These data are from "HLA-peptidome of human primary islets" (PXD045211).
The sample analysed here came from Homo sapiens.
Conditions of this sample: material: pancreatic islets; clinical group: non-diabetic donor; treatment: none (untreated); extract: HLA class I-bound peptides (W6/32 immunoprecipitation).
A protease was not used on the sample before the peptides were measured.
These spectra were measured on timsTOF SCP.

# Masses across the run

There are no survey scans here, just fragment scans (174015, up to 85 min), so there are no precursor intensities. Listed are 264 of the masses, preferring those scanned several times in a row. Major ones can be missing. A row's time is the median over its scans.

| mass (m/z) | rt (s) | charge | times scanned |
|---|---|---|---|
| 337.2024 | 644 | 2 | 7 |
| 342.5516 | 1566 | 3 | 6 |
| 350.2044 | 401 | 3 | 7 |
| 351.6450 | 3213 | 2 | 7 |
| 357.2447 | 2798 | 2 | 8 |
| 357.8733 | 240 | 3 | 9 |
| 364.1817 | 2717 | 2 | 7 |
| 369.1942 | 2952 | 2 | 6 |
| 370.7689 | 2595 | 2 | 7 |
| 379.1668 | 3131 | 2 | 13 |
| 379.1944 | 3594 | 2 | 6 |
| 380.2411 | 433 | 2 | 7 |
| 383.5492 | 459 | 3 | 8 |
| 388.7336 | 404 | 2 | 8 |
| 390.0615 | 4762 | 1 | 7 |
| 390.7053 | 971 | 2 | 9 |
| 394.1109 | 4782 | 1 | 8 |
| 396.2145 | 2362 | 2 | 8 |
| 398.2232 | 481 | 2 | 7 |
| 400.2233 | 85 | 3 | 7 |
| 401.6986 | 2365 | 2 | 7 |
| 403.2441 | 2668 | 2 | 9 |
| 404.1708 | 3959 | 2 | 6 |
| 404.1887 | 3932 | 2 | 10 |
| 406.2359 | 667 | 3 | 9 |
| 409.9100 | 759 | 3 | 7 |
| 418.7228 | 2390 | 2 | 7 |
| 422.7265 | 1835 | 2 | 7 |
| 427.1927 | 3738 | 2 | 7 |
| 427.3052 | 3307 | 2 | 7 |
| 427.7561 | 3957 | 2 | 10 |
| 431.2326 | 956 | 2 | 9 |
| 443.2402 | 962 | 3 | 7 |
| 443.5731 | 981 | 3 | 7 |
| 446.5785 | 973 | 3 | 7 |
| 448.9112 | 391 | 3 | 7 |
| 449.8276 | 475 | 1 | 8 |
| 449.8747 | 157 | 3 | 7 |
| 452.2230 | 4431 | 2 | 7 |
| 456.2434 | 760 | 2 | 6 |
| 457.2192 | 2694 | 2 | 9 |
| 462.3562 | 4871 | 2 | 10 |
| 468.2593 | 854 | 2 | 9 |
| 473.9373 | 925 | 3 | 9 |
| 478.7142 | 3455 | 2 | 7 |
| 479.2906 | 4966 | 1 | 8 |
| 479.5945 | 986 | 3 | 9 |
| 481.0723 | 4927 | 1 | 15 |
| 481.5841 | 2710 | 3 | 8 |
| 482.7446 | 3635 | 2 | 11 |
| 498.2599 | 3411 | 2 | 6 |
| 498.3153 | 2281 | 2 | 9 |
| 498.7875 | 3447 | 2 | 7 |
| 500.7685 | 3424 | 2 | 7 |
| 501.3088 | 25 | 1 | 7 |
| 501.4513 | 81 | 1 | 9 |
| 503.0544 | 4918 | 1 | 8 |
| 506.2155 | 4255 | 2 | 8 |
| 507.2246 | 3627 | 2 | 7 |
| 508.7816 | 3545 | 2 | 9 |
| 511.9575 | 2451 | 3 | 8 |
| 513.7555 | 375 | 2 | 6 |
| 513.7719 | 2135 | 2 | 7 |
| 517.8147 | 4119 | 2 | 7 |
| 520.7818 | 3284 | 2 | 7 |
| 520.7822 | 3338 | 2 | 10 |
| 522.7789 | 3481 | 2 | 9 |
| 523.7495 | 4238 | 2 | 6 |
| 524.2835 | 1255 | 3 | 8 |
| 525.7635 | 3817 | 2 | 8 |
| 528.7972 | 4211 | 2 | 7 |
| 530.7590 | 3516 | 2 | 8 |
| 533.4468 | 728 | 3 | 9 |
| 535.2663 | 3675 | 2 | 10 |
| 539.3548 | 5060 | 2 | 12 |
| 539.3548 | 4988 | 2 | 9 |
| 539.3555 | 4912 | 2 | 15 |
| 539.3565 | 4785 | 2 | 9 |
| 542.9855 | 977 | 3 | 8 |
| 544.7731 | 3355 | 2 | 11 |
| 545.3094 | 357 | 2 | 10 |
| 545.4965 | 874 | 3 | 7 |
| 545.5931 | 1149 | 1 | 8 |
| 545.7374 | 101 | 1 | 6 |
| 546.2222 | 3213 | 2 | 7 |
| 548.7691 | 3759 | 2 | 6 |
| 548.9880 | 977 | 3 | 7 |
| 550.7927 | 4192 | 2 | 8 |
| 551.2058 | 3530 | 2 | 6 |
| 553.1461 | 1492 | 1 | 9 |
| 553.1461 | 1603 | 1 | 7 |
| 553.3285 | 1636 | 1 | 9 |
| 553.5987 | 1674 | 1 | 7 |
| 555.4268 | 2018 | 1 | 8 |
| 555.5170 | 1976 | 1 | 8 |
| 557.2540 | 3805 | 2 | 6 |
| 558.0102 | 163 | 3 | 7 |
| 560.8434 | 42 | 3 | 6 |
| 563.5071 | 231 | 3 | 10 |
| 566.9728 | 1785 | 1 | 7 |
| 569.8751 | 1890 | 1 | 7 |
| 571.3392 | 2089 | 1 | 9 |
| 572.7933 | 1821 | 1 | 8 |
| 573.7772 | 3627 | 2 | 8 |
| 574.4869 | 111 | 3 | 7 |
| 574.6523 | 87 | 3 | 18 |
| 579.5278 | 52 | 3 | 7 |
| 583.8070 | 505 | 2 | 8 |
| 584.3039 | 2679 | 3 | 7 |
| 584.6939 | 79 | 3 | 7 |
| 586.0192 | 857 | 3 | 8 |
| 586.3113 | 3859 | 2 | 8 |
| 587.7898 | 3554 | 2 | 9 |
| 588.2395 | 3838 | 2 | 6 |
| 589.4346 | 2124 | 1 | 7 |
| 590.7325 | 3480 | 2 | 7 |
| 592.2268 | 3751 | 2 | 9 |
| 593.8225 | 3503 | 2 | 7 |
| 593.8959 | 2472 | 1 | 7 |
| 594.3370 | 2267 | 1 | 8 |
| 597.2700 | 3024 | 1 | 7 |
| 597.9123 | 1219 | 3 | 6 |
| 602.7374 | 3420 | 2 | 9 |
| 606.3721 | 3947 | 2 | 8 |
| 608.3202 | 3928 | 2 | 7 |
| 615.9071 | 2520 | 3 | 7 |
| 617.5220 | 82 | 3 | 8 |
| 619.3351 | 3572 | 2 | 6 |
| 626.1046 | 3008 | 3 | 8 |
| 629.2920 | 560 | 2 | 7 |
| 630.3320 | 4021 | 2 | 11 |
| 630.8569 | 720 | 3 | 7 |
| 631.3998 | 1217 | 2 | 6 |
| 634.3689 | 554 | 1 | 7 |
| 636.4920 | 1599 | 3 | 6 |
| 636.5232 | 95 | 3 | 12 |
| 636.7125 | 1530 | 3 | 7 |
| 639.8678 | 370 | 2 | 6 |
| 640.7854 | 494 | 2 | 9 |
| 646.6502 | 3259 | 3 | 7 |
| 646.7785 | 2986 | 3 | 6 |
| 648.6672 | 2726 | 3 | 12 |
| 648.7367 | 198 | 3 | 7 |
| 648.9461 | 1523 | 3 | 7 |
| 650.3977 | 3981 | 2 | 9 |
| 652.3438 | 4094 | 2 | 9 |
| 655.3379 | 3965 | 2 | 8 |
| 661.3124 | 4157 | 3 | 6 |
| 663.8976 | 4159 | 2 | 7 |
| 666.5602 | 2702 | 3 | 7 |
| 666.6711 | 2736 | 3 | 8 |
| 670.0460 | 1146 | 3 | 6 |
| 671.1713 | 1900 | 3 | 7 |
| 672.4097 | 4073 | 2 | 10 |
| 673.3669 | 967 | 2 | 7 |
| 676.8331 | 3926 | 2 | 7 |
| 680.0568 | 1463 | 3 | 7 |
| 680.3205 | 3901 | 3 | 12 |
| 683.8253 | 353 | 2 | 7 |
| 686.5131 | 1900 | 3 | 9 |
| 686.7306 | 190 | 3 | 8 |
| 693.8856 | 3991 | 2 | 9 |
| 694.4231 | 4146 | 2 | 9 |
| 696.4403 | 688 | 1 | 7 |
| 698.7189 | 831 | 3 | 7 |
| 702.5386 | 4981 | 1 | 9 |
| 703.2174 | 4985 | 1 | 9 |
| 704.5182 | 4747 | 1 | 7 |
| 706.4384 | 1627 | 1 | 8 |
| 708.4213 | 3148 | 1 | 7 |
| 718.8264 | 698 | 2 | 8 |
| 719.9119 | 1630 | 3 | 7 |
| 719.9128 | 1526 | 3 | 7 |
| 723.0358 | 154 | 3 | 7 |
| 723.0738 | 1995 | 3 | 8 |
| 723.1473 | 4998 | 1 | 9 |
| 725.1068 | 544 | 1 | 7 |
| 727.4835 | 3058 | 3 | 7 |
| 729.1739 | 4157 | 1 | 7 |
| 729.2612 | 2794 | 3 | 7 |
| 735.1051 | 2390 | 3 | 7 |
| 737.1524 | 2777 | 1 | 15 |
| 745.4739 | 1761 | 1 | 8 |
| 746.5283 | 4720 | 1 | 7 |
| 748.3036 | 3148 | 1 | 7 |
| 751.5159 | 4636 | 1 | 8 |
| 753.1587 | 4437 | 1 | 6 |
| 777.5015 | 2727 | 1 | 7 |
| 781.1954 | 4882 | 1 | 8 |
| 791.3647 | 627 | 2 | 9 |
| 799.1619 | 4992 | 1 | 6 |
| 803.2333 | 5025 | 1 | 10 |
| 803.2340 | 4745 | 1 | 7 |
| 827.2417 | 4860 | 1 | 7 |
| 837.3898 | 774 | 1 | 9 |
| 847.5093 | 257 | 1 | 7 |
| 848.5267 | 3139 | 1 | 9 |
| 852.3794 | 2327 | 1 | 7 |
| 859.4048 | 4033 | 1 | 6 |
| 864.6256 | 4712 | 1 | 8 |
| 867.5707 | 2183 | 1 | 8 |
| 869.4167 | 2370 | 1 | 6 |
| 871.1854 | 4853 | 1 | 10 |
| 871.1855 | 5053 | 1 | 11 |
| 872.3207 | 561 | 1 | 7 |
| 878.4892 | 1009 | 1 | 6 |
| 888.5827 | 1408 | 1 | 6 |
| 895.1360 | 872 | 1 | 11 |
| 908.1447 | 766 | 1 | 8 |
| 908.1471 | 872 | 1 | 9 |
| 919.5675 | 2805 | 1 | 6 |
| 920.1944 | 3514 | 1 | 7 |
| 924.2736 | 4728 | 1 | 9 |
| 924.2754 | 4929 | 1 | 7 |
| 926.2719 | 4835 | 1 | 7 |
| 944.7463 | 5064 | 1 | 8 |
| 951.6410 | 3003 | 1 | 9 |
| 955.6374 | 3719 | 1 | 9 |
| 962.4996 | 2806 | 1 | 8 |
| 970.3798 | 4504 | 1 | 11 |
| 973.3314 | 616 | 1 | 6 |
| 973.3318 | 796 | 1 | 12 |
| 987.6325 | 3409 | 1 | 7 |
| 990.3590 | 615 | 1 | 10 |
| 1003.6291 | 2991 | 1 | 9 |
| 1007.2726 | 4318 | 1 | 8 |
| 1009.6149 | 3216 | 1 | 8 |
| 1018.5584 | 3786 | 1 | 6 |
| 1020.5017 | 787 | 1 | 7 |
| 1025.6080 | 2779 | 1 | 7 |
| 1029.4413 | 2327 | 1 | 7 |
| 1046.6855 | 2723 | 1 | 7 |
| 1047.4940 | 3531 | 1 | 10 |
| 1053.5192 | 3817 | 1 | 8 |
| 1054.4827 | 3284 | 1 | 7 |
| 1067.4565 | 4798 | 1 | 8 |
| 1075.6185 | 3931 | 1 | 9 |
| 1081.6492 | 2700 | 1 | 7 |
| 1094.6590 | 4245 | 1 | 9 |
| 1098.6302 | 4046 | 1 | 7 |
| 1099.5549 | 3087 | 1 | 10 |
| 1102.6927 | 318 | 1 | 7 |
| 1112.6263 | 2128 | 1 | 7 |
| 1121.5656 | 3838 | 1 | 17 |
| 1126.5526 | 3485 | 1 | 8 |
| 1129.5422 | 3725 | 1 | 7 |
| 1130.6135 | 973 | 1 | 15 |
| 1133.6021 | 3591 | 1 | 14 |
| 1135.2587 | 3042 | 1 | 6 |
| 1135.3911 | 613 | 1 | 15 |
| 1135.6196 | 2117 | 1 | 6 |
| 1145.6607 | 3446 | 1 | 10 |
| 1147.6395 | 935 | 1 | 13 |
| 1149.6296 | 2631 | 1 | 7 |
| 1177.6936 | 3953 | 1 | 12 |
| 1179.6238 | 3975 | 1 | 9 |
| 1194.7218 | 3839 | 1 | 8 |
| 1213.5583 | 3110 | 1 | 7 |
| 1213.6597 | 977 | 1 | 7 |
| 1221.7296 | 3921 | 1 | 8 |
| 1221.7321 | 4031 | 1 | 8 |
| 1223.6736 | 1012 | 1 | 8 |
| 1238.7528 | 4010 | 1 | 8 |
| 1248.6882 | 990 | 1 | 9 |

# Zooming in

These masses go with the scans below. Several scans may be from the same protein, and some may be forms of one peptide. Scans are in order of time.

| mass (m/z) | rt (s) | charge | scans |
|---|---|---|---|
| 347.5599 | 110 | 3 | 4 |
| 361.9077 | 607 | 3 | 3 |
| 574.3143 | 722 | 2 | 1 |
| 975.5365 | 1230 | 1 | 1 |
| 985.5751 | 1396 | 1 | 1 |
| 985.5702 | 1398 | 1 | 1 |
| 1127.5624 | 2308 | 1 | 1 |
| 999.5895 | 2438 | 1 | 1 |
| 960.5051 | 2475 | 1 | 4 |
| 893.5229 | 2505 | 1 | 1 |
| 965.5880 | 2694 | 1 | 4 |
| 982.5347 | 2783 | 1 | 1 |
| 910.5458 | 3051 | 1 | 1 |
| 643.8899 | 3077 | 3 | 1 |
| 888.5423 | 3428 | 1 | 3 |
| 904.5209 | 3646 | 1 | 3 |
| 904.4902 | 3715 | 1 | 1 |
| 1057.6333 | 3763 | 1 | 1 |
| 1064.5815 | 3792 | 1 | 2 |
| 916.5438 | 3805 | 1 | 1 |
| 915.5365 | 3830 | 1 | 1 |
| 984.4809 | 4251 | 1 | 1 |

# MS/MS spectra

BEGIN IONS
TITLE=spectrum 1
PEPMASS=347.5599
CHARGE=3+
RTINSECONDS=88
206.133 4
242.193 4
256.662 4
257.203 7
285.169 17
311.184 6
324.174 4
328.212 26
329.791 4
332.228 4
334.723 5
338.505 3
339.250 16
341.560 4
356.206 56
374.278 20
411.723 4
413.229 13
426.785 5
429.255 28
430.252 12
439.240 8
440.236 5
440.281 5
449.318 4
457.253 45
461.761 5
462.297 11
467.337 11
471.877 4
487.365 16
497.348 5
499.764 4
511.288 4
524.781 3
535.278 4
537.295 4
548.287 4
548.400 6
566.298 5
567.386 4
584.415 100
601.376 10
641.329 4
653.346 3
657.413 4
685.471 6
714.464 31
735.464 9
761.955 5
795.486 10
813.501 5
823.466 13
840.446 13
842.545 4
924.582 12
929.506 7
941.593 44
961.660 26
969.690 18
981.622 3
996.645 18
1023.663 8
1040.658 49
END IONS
Fragment assignments: 257.203 KK internal; 285.169 b2; 328.212 a3; 334.723 y6-NH3++; 341.560 p-H2O+++; 356.206 b3; 374.278 y3; 429.255 a4; 430.252 a4 isotope; 439.240 b4-H2O; 440.236 b4-H2O isotope; 457.253 b4; 462.297 b8++; 467.337 PLKK internal; 487.365 y4; 567.386 y5-NH3; 584.415 y5; 685.471 y6; 795.486 b7; 1040.658 p
Assignment: RQATPLKKV
Chance of being right: 99%
Close rivals: none in contention

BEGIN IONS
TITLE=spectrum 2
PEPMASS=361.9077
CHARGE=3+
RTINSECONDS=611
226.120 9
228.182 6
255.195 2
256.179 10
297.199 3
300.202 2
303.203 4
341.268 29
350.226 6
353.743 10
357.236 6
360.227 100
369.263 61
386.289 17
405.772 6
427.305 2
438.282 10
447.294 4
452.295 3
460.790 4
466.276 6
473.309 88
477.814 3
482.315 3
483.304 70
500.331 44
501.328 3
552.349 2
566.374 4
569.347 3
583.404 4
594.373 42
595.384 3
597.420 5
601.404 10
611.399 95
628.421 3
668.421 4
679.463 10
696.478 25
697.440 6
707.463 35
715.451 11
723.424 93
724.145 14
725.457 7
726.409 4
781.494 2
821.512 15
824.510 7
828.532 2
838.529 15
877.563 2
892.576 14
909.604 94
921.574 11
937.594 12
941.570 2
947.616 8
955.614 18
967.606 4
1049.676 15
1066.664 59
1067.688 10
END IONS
Fragment assignments: 228.182 a2; 256.179 b2; 297.199 b5-H2O++; 303.203 y3; 341.268 a3; 353.743 b6-H2O++; 360.227 y4; 369.263 b3; 460.790 b9-NH3++; 466.276 b4-NH3; 473.309 y5; 483.304 b4; 583.404 a5; 594.373 b5-NH3; 595.384 b5-NH3 isotope; 601.404 y6; 611.399 b5; 707.463 b6-NH3; 715.451 y7; 828.532 y8; 838.529 b8; 909.604 a9; 937.594 b9
Assignment: RVLNKLGGVK
Chance of being right: 99%
Close rivals: none in contention

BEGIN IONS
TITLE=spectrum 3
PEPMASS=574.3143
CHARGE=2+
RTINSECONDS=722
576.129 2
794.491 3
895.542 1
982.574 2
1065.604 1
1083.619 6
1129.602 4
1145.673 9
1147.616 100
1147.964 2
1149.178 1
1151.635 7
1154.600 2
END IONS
Fragment assignments: 794.491 b7; 895.542 b8; 982.574 b9; 1147.616 p
Assignment: RPAEKLVTSM[+15.9949]
Chance of being right: 85%
Close rivals: none in contention

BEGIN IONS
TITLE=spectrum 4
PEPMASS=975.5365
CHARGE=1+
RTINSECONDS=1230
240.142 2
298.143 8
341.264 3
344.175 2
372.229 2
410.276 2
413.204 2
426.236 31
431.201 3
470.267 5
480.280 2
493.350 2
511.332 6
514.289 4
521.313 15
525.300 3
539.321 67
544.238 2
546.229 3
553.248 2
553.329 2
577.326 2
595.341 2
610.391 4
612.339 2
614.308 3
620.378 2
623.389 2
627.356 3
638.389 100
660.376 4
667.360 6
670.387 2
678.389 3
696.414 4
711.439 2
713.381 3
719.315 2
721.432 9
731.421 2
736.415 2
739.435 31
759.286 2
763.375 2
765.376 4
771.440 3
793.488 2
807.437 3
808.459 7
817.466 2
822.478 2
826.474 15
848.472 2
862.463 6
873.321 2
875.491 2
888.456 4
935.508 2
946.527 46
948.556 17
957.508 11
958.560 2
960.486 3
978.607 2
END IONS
Fragment assignments: 298.143 b3; 426.236 b4; 511.332 a5; 521.313 b5-H2O; 539.321 b5; 610.391 a6; 620.378 b6-H2O; 638.389 b6; 660.376 y6-H2O; 678.389 y6; 711.439 a7; 721.432 b7-H2O; 739.435 b7; 807.437 y7; 808.459 b8-H2O; 826.474 b8; 957.508 p-H2O
Assignment: PAEKLVTSM
Chance of being right: 99%
Close rivals: none in contention

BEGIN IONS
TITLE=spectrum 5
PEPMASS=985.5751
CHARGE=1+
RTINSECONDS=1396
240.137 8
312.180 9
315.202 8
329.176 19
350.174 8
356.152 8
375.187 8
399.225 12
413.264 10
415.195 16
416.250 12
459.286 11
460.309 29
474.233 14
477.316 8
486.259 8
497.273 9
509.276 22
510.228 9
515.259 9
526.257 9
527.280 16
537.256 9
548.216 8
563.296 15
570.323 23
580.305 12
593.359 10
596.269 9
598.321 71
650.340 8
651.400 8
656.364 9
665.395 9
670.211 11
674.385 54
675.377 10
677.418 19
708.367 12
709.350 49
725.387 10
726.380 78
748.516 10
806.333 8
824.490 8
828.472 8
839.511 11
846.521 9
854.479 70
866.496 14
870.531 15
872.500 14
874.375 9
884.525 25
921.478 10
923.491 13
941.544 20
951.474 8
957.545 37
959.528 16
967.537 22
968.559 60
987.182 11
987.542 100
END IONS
Fragment assignments: 399.225 b4; 415.195 SQAQ internal; 459.286 y4; 497.273 PISQA internal; 509.276 b5-H2O; 527.280 b5; 570.323 y5-NH3; 580.305 b6-H2O; 598.321 b6; 656.364 y6-H2O; 674.385 y6; 675.377 y6 isotope; 708.367 b7-H2O; 709.350 b7-NH3; 726.380 b7; 854.479 b8; 866.496 y8-H2O; 884.525 y8; 968.559 p-NH3
Assignment: TPISQAQKL
Chance of being right: 99%
Close rivals: none in contention

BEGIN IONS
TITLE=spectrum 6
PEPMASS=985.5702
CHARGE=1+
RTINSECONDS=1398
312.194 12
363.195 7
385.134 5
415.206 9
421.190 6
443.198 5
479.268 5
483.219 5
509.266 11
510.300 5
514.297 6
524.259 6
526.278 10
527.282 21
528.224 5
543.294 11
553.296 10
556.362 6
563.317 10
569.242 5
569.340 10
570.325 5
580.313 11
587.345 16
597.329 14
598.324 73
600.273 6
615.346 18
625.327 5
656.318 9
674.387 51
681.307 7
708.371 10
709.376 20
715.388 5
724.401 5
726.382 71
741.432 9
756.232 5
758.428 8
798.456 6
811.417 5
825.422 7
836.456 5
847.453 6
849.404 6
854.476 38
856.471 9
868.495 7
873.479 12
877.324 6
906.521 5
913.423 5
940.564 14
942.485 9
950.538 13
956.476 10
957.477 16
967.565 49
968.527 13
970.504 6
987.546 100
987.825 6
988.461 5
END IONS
The same precursor as scan 5 and at about the same time. Recurring here: that scan's b5, b6, b7, b8 and y6.
Fragment assignments: 312.194 b3; 527.282 b5; 570.325 y5-NH3; 580.313 b6-H2O; 598.324 b6; 625.327 PISQAQ internal; 674.387 y6; 708.371 b7-H2O; 726.382 b7; 836.456 b8-H2O; 854.476 b8; 967.565 p-H2O
Assignment: TPISQAQKL
Chance of being right: 99%
Close rivals: none in contention

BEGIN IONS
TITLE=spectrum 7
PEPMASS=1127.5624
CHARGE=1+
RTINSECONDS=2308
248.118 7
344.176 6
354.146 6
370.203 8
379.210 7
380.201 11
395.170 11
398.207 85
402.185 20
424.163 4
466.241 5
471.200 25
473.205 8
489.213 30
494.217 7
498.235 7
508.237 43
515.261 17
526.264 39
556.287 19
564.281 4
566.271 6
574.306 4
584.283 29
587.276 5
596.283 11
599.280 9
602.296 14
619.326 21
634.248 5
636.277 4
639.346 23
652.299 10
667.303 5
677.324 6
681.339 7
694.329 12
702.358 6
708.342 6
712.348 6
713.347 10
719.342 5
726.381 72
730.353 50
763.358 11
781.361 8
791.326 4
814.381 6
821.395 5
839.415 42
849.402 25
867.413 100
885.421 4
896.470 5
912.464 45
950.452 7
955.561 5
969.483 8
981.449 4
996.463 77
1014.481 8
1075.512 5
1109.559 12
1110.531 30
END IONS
Fragment assignments: 379.210 LQH internal; 380.201 y3-H2O; 395.170 QHE internal; 398.207 y3; 402.185 b3; 466.241 SLQH internal; 471.200 b4-H2O; 489.213 b4; 515.261 QWSL internal; 526.264 y4; 574.306 a5; 584.283 b5-H2O; 602.296 b5; 639.346 y5; 702.358 a6; 712.348 b6-H2O; 726.381 y6; 730.353 b6; 839.415 a7; 849.402 b7-H2O; 867.413 b7; 912.464 y7; 996.463 b8; 1109.559 p-H2O; 1110.531 p-NH3
Assignment: SQWSLQHEI
Chance of being right: 99%
Close rivals: none in contention

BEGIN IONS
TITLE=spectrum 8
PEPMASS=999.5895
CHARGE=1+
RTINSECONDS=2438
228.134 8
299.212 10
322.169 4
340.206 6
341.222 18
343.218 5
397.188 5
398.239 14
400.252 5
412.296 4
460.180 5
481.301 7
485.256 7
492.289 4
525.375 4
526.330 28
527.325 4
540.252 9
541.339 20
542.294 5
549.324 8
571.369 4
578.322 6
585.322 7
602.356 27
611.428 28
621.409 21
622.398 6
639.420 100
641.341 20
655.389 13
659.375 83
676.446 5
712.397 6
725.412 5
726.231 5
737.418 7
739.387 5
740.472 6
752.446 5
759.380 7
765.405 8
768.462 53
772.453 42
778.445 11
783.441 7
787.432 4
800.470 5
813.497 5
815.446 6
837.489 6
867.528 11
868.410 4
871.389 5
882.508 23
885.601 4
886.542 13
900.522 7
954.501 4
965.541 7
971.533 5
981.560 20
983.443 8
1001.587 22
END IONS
Fragment assignments: 228.134 b2; 299.212 IGK internal; 341.222 b3; 398.239 b4; 412.296 LIGK internal; 526.330 b5; 527.325 b5 isotope; 585.322 y5-NH3; 602.356 y5; 611.428 a6; 621.409 b6-H2O; 622.398 b6-NH3; 639.420 b6; 659.375 y6; 740.472 a7; 768.462 b7; 772.453 y7; 867.528 y8-H2O; 882.508 b8; 981.560 p-H2O
Assignment: NLIGKIENV
Chance of being right: 99%
Close rivals: none in contention

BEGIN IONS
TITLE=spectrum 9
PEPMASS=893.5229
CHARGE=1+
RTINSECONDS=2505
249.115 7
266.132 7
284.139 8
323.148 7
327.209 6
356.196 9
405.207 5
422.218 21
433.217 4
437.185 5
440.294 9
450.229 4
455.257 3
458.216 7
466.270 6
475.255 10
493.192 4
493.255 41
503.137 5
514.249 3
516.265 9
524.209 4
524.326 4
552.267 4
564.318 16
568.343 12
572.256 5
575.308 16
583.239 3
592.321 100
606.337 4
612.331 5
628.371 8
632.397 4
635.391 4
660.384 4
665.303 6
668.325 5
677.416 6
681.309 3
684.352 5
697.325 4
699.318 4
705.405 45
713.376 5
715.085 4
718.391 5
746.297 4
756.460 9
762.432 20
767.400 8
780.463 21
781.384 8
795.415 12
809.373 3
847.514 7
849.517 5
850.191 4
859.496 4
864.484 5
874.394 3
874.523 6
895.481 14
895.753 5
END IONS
Fragment assignments: 266.132 b2; 323.148 b3; 327.209 GVAV internal; 356.196 QGVA internal; 422.218 b4; 475.255 b5-H2O; 493.255 b5; 575.308 b6-NH3; 592.321 b6; 677.416 a7; 705.405 b7; 756.460 y8; 762.432 b8
Assignment: HQGVAVLGI
Chance of being right: 99%
Close rivals: none in contention

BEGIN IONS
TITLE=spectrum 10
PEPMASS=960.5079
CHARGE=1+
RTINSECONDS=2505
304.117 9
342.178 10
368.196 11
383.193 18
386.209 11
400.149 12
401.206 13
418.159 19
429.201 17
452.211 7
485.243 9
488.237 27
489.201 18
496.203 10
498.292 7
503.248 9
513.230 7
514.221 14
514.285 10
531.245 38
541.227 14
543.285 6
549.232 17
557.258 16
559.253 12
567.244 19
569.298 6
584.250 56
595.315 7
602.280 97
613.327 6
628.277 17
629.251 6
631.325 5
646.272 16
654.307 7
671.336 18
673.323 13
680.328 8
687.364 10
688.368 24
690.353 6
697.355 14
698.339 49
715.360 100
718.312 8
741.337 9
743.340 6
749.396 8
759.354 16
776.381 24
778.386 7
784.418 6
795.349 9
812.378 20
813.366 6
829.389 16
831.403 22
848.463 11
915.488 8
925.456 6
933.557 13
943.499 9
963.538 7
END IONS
Fragment assignments: 304.117 SES internal; 342.178 NIN internal; 383.193 b4-H2O; 401.206 b4; 418.159 SESN internal; 488.237 b5; 543.285 y5-NH3; 602.280 b6; 671.336 y6-H2O; 687.364 a7; 697.355 b7-H2O; 698.339 b7-NH3; 715.360 b7; 759.354 y7-NH3; 776.381 y7; 812.378 b8-NH3
Assignment: AISESNINL
Chance of being right: 99%
Close rivals: none in contention

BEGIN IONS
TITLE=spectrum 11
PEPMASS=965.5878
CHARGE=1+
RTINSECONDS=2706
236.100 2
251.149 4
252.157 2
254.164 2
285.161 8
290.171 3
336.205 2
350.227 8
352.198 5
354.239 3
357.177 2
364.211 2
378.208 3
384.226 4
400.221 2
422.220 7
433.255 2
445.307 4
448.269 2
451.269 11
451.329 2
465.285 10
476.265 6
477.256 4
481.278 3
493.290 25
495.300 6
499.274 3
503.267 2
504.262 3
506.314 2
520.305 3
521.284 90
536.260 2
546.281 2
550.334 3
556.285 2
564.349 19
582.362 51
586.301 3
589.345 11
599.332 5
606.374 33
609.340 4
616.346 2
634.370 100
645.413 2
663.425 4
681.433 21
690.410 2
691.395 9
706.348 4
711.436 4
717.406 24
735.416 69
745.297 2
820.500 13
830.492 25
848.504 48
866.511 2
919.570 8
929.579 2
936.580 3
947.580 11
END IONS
Fragment assignments: 251.149 HL internal; 285.161 b3; 336.205 VVH internal; 352.198 HLT internal; 384.226 b4; 445.307 y4; 451.269 VHLT internal; 465.285 HLTL internal; 493.290 a5; 503.267 b5-H2O; 504.262 b5-NH3; 521.284 b5; 564.349 y5-H2O; 582.362 y5; 606.374 a6; 634.370 b6; 663.425 y6-H2O; 681.433 y6; 717.406 b7-H2O; 735.416 b7; 820.500 a8; 830.492 b8-H2O; 848.504 b8; 947.580 p-H2O
Assignment: GQVVHLTLV
Chance of being right: 99%
Close rivals: none in contention

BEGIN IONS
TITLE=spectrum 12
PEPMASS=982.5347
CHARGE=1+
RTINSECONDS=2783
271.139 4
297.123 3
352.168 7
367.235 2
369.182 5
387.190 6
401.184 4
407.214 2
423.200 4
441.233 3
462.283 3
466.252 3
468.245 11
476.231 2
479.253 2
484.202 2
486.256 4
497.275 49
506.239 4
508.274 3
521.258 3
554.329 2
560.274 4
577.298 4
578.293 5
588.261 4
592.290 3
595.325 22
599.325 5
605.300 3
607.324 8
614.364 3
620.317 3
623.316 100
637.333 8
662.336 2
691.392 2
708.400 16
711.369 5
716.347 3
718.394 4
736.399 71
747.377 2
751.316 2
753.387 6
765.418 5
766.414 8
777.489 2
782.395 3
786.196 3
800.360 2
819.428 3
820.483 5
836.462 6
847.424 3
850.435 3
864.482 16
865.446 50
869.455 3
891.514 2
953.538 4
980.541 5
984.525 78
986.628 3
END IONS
Fragment assignments: 352.168 DVH internal; 369.182 b4-H2O; 387.190 b4; 423.200 ADVH internal; 468.245 b5-H2O; 486.256 b5; 497.275 y4; 595.325 a6; 605.300 b6-H2O; 623.316 b6; 708.400 a7; 711.369 y6; 718.394 b7-H2O; 736.399 b7; 782.395 y7; 847.424 b8-H2O; 865.446 b8
Assignment: SLADVHIEV
Chance of being right: 99%
Close rivals: none in contention

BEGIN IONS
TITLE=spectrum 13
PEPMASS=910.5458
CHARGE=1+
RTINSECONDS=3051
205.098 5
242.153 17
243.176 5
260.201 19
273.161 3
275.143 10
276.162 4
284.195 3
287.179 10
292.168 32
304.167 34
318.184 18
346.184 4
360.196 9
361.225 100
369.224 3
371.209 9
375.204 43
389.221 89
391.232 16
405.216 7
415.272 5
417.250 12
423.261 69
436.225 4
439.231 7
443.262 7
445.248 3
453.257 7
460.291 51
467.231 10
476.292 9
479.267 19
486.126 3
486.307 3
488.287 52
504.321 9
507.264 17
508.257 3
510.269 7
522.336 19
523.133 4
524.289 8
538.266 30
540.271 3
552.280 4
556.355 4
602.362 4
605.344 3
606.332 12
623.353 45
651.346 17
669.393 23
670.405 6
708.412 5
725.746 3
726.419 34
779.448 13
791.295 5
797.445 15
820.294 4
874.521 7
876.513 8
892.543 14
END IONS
Fragment assignments: 242.153 b3; 260.201 y2; 304.167 GFV internal; 318.184 LGF internal; 361.225 a4; 371.209 b4-H2O; 389.221 b4; 391.232 VYK internal; 417.250 LGFV internal; 423.261 y3; 460.291 a5; 467.231 GFVY internal; 488.287 b5; 504.321 y4-H2O; 522.336 y4; 623.353 a6; 651.346 b6; 669.393 y5; 670.405 y5 isotope; 726.419 y6; 779.448 b7; 892.543 p-H2O
Assignment: ALGFVYKL
Chance of being right: 99%
Close rivals: none in contention

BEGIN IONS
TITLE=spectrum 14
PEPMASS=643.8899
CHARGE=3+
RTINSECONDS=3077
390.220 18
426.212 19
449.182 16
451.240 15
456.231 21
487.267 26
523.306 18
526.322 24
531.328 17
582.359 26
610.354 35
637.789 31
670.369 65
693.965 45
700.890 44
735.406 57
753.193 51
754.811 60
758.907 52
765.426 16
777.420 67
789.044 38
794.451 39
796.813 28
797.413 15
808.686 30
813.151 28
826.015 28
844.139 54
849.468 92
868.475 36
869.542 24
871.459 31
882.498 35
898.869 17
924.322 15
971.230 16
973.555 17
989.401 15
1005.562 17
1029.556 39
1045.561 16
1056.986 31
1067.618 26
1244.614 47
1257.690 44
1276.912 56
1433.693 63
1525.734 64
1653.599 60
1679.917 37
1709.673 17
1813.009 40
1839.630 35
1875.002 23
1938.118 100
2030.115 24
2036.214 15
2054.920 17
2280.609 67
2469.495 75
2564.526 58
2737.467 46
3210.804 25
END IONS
Fragment assignments: -
Assignment: no reliable match

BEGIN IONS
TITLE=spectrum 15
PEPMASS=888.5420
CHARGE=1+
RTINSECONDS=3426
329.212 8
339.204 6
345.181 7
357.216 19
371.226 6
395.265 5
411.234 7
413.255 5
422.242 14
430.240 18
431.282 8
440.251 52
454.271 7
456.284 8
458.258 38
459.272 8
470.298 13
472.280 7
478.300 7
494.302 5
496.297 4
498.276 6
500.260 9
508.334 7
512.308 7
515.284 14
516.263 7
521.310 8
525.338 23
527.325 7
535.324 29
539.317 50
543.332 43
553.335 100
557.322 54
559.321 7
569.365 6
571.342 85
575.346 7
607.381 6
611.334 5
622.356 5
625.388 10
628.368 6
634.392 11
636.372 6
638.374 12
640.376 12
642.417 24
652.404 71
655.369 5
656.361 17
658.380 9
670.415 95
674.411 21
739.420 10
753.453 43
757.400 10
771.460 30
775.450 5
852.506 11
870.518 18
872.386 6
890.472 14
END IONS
Fragment assignments: 345.181 TVGS internal; 357.216 VGSL internal; 371.226 b4; 431.282 y4; 440.251 b5-H2O; 458.258 b5; 553.335 b6-H2O; 557.322 y6-H2O; 571.342 b6; 575.346 y6; 642.417 a7; 652.404 b7-H2O; 670.415 b7; 674.411 y7; 753.453 b8-H2O; 771.460 b8; 775.450 y8; 870.518 p-H2O
Assignment: ITVGSLVTV
Chance of being right: 99%
Close rivals: none in contention

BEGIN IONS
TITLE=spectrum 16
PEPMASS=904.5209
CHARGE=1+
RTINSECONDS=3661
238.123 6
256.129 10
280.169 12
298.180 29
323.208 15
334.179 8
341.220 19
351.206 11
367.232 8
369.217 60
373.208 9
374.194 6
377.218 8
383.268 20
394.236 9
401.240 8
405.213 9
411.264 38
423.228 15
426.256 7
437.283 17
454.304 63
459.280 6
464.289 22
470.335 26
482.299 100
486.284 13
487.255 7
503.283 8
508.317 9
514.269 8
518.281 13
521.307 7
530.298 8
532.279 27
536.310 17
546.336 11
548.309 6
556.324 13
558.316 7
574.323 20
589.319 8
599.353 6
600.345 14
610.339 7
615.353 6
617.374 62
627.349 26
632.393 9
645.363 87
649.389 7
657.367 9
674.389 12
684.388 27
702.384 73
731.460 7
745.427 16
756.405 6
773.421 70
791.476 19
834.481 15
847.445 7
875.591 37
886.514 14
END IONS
Fragment assignments: 256.129 b3; 280.169 PSL-H2O internal; 298.180 PSL internal; 334.179 LYG internal; 341.220 a4; 351.206 b4-H2O; 369.217 b4; 405.213 y4-H2O; 411.264 PSLL internal; 423.228 y4; 454.304 a5; 464.289 b5-H2O; 482.299 b5; 536.310 y5; 574.323 PSLLY internal; 617.374 a6; 627.349 b6-H2O; 645.363 b6; 649.389 y6; 674.389 a7; 702.384 b7; 745.427 a8; 773.421 b8; 886.514 p-H2O
Assignment: APSLLYGAL
Chance of being right: 99%
Close rivals: none in contention

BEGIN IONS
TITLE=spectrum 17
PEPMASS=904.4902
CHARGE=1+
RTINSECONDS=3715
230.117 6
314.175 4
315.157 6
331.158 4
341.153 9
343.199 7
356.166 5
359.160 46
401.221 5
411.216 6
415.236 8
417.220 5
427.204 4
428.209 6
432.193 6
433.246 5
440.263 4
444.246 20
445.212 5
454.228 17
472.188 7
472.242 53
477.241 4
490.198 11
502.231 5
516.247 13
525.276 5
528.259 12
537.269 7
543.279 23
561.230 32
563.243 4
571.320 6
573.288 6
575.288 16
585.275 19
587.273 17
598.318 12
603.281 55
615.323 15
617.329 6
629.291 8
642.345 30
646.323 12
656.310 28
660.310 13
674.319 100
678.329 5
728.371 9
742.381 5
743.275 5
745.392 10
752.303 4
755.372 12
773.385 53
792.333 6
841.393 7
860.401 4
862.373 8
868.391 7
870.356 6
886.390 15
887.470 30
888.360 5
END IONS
Fragment assignments: 230.117 b3; 314.175 AEI internal; 331.158 a4; 341.153 b4-H2O; 359.160 b4; 415.236 y4-H2O; 433.246 y4; 444.246 a5; 445.212 AEIM internal; 454.228 b5-H2O; 472.242 b5; 575.288 a6; 585.275 b6-H2O; 603.281 b6; 646.323 a7; 656.310 b7-H2O; 674.319 b7; 745.392 a8; 755.372 b8-H2O; 773.385 b8; 887.470 p-NH3
Assignment: SAAEIMAVL
Chance of being right: 99%
Close rivals: none in contention

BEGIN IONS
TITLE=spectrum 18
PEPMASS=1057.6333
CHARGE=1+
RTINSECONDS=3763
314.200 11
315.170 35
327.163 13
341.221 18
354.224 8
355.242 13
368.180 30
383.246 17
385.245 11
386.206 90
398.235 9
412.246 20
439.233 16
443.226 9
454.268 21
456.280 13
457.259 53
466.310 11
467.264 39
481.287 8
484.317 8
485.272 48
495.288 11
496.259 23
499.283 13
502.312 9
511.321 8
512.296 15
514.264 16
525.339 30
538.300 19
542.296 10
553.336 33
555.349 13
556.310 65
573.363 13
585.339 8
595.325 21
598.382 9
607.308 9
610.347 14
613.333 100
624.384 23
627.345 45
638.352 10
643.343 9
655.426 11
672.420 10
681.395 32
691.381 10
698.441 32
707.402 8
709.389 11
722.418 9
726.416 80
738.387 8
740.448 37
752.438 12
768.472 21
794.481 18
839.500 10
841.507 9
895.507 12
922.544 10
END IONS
Fragment assignments: 315.170 b3; 341.221 VAVA internal; 385.245 GLLT internal; 386.206 b4; 398.235 QVAV internal; 467.264 b5-H2O; 484.317 y5-H2O; 485.272 b5; 538.300 b6-H2O; 555.349 y6-H2O; 556.310 b6; 573.363 y6; 585.339 a7; 595.325 b7-H2O; 613.333 b7; 709.389 b8-NH3; 726.416 b8; 839.500 b9; 922.544 b10-H2O
Assignment: SQVAVAGLLTV
Chance of being right: 99%
Close rivals: none in contention

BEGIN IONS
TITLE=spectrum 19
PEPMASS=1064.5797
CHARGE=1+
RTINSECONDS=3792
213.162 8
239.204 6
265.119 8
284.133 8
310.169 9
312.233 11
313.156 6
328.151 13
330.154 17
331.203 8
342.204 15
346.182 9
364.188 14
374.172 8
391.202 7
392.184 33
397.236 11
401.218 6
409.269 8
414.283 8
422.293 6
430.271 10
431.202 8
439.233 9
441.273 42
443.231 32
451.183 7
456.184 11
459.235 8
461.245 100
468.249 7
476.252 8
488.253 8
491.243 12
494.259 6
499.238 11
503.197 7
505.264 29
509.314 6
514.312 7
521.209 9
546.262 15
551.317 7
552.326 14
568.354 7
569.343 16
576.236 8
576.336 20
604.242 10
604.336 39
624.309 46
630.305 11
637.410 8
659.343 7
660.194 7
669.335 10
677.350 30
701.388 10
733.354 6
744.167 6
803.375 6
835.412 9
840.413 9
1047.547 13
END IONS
Fragment assignments: 213.162 b2; 312.233 b3; 330.154 PMT internal; 342.204 LVE internal; 346.182 y3-H2O; 364.188 y3; 374.172 VEY-H2O internal; 392.184 VEY internal; 441.273 b4; 443.231 y4-H2O; 461.245 y4; 505.264 LVEY internal; 521.209 EYPM internal; 576.336 a5; 604.336 b5; 624.309 y5; 701.388 b6; 1047.547 p-NH3
Assignment: VLVEYPMTL
Chance of being right: 80%
Close rivals: LVDIYPTML (confidence 20%)
More than one sequence is compatible with the scan.

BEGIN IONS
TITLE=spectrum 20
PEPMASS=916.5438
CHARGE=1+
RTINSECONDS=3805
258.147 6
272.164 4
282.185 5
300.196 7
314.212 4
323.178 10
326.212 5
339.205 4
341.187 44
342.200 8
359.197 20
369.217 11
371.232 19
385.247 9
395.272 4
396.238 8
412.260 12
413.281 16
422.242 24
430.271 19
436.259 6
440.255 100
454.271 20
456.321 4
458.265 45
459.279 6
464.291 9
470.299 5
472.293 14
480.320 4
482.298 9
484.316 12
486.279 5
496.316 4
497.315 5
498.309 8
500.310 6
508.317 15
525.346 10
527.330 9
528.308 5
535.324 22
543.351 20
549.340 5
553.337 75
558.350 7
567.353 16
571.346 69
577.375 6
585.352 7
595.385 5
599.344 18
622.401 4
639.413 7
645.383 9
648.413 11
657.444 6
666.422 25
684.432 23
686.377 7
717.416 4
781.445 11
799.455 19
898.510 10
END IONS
Fragment assignments: 258.147 VAS internal; 272.164 b3; 282.185 SVL-H2O internal; 300.196 SVL internal; 341.187 b4-H2O; 342.200 LLD internal; 359.197 b4; 371.232 ASVL internal; 413.281 SVLL internal; 430.271 a5; 440.255 b5-H2O; 458.265 b5; 459.279 y4; 543.351 a6; 553.337 b6-H2O; 558.350 y5; 571.346 b6; 645.383 y6; 666.422 b7-H2O; 684.432 b7; 781.445 b8-H2O; 799.455 b8; 898.510 p-H2O
Assignment: TVASVLLDV
Chance of being right: 99%
Close rivals: none in contention

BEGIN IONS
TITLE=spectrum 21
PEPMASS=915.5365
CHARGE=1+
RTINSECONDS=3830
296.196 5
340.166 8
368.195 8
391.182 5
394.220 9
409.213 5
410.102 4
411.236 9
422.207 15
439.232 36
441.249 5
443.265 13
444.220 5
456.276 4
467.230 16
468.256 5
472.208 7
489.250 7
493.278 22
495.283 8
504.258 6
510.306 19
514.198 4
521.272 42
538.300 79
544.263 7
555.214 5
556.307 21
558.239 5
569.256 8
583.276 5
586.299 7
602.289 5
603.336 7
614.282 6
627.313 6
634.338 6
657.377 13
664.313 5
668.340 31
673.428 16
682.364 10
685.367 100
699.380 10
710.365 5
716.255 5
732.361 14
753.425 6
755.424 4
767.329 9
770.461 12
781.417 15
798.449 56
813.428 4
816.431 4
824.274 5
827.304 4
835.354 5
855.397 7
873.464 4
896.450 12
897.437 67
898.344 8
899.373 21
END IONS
Fragment assignments: 296.196 PVV internal; 340.166 b4; 368.195 GNPV internal; 411.236 a5; 422.207 b5-NH3; 439.232 b5; 443.265 PVVF internal; 510.306 a6; 521.272 b6-NH3; 538.300 b6; 657.377 a7; 668.340 b7-NH3; 673.428 y6; 685.367 b7; 770.461 a8; 781.417 b8-NH3; 798.449 b8
Assignment: AGNPVVFIV
Chance of being right: 99%
Close rivals: none in contention

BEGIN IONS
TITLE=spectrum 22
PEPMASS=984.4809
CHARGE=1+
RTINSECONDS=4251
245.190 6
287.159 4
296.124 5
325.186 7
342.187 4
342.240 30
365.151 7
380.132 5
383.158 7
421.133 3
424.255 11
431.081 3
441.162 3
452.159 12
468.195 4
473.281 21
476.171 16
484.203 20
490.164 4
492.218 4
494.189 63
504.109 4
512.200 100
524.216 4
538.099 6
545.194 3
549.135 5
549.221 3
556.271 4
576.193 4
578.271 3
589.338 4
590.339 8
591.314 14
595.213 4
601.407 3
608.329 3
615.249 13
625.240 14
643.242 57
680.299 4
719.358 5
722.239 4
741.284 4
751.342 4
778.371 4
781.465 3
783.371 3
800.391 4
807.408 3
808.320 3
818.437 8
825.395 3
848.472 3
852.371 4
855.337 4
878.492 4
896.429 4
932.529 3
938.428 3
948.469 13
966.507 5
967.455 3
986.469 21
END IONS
Fragment assignments: 245.190 y2; 296.124 b3; 342.187 MPL internal; 342.240 y3; 365.151 b4-H2O; 383.158 b4; 473.281 y4; 484.203 a5; 494.189 b5-H2O; 512.200 b5; 615.249 a6; 643.242 b6; 967.455 p-NH3
Assignment: [-17.0265]-QPSSEMPLL
Chance of being right: 99%
Close rivals: none in contention

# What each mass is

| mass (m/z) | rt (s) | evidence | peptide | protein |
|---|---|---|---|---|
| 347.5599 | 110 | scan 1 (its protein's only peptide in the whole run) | RQATPLKKV | DCAF13 (rests on one peptide) |
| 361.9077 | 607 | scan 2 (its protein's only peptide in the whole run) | RVLNKLGGVK | ATOX1 (rests on one peptide) |
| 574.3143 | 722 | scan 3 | RPAEKLVTSM[+15.9949] | LAMB3 |
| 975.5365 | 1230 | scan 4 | PAEKLVTSM | LAMB3 |
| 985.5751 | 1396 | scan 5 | TPISQAQKL | EP400 |
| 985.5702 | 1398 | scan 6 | TPISQAQKL | EP400 |
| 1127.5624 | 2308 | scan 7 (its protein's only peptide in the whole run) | SQWSLQHEI | SEH1L (rests on one peptide) |
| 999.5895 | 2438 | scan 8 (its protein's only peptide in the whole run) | NLIGKIENV | DNAAF11 (rests on one peptide) |
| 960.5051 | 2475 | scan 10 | AISESNINL | TKT |
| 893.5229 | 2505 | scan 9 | HQGVAVLGI | PSMD2 |
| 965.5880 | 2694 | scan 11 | GQVVHLTLV | PATJ |
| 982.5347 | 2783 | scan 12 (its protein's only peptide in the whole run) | SLADVHIEV | BTAF1 (rests on one peptide) |
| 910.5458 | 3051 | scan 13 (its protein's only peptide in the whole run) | ALGFVYKL | IFIT5 (rests on one peptide) |
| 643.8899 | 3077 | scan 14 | unlabelled | - |
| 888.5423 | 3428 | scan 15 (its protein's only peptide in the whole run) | ITVGSLVTV | SEC63 (rests on one peptide) |
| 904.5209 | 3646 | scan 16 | APSLLYGAL | EP400 |
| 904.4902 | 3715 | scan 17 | SAAEIMAVL | TKT |
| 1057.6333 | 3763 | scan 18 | SQVAVAGLLTV | PSMD2 |
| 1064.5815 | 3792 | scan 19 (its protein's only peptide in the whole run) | VLVEYPMTL (uncertain) | BLVRA, if the peptide is right (rests on one peptide) |
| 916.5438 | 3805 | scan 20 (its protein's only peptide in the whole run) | TVASVLLDV | PIGQ (rests on one peptide) |
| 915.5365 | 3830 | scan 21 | AGNPVVFIV | PATJ |
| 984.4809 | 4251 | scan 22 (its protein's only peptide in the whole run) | [-17.0265]-QPSSEMPLL | ATP7A (rests on one peptide) |

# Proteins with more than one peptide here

- Scans 3 and 4: 2 peptides of Laminin subunit beta-3 (LAMB3, Q13751). These scans cover residues 1023-1032 of its 1172 residues.
- Scans 5, 6 and 16: 2 peptides of E1A-binding protein p400 (EP400, Q96L91). These scans cover residues 1083-1091 and 3024-3032 of its 3159 residues.
- Scans 9 and 18: 2 peptides of 26S proteasome non-ATPase regulatory subunit 2 (PSMD2, Q13200). These scans cover residues 649-657 and 789-799 of its 908 residues.
- Scans 10 and 17: 2 peptides of Transketolase (TKT, P29401). These scans cover residues 43-51 and 404-412 of its 623 residues.
- Scans 11 and 21: 2 peptides of InaD-like protein (PATJ, Q8NI35). These scans cover residues 442-450 and 1148-1156 of its 1801 residues.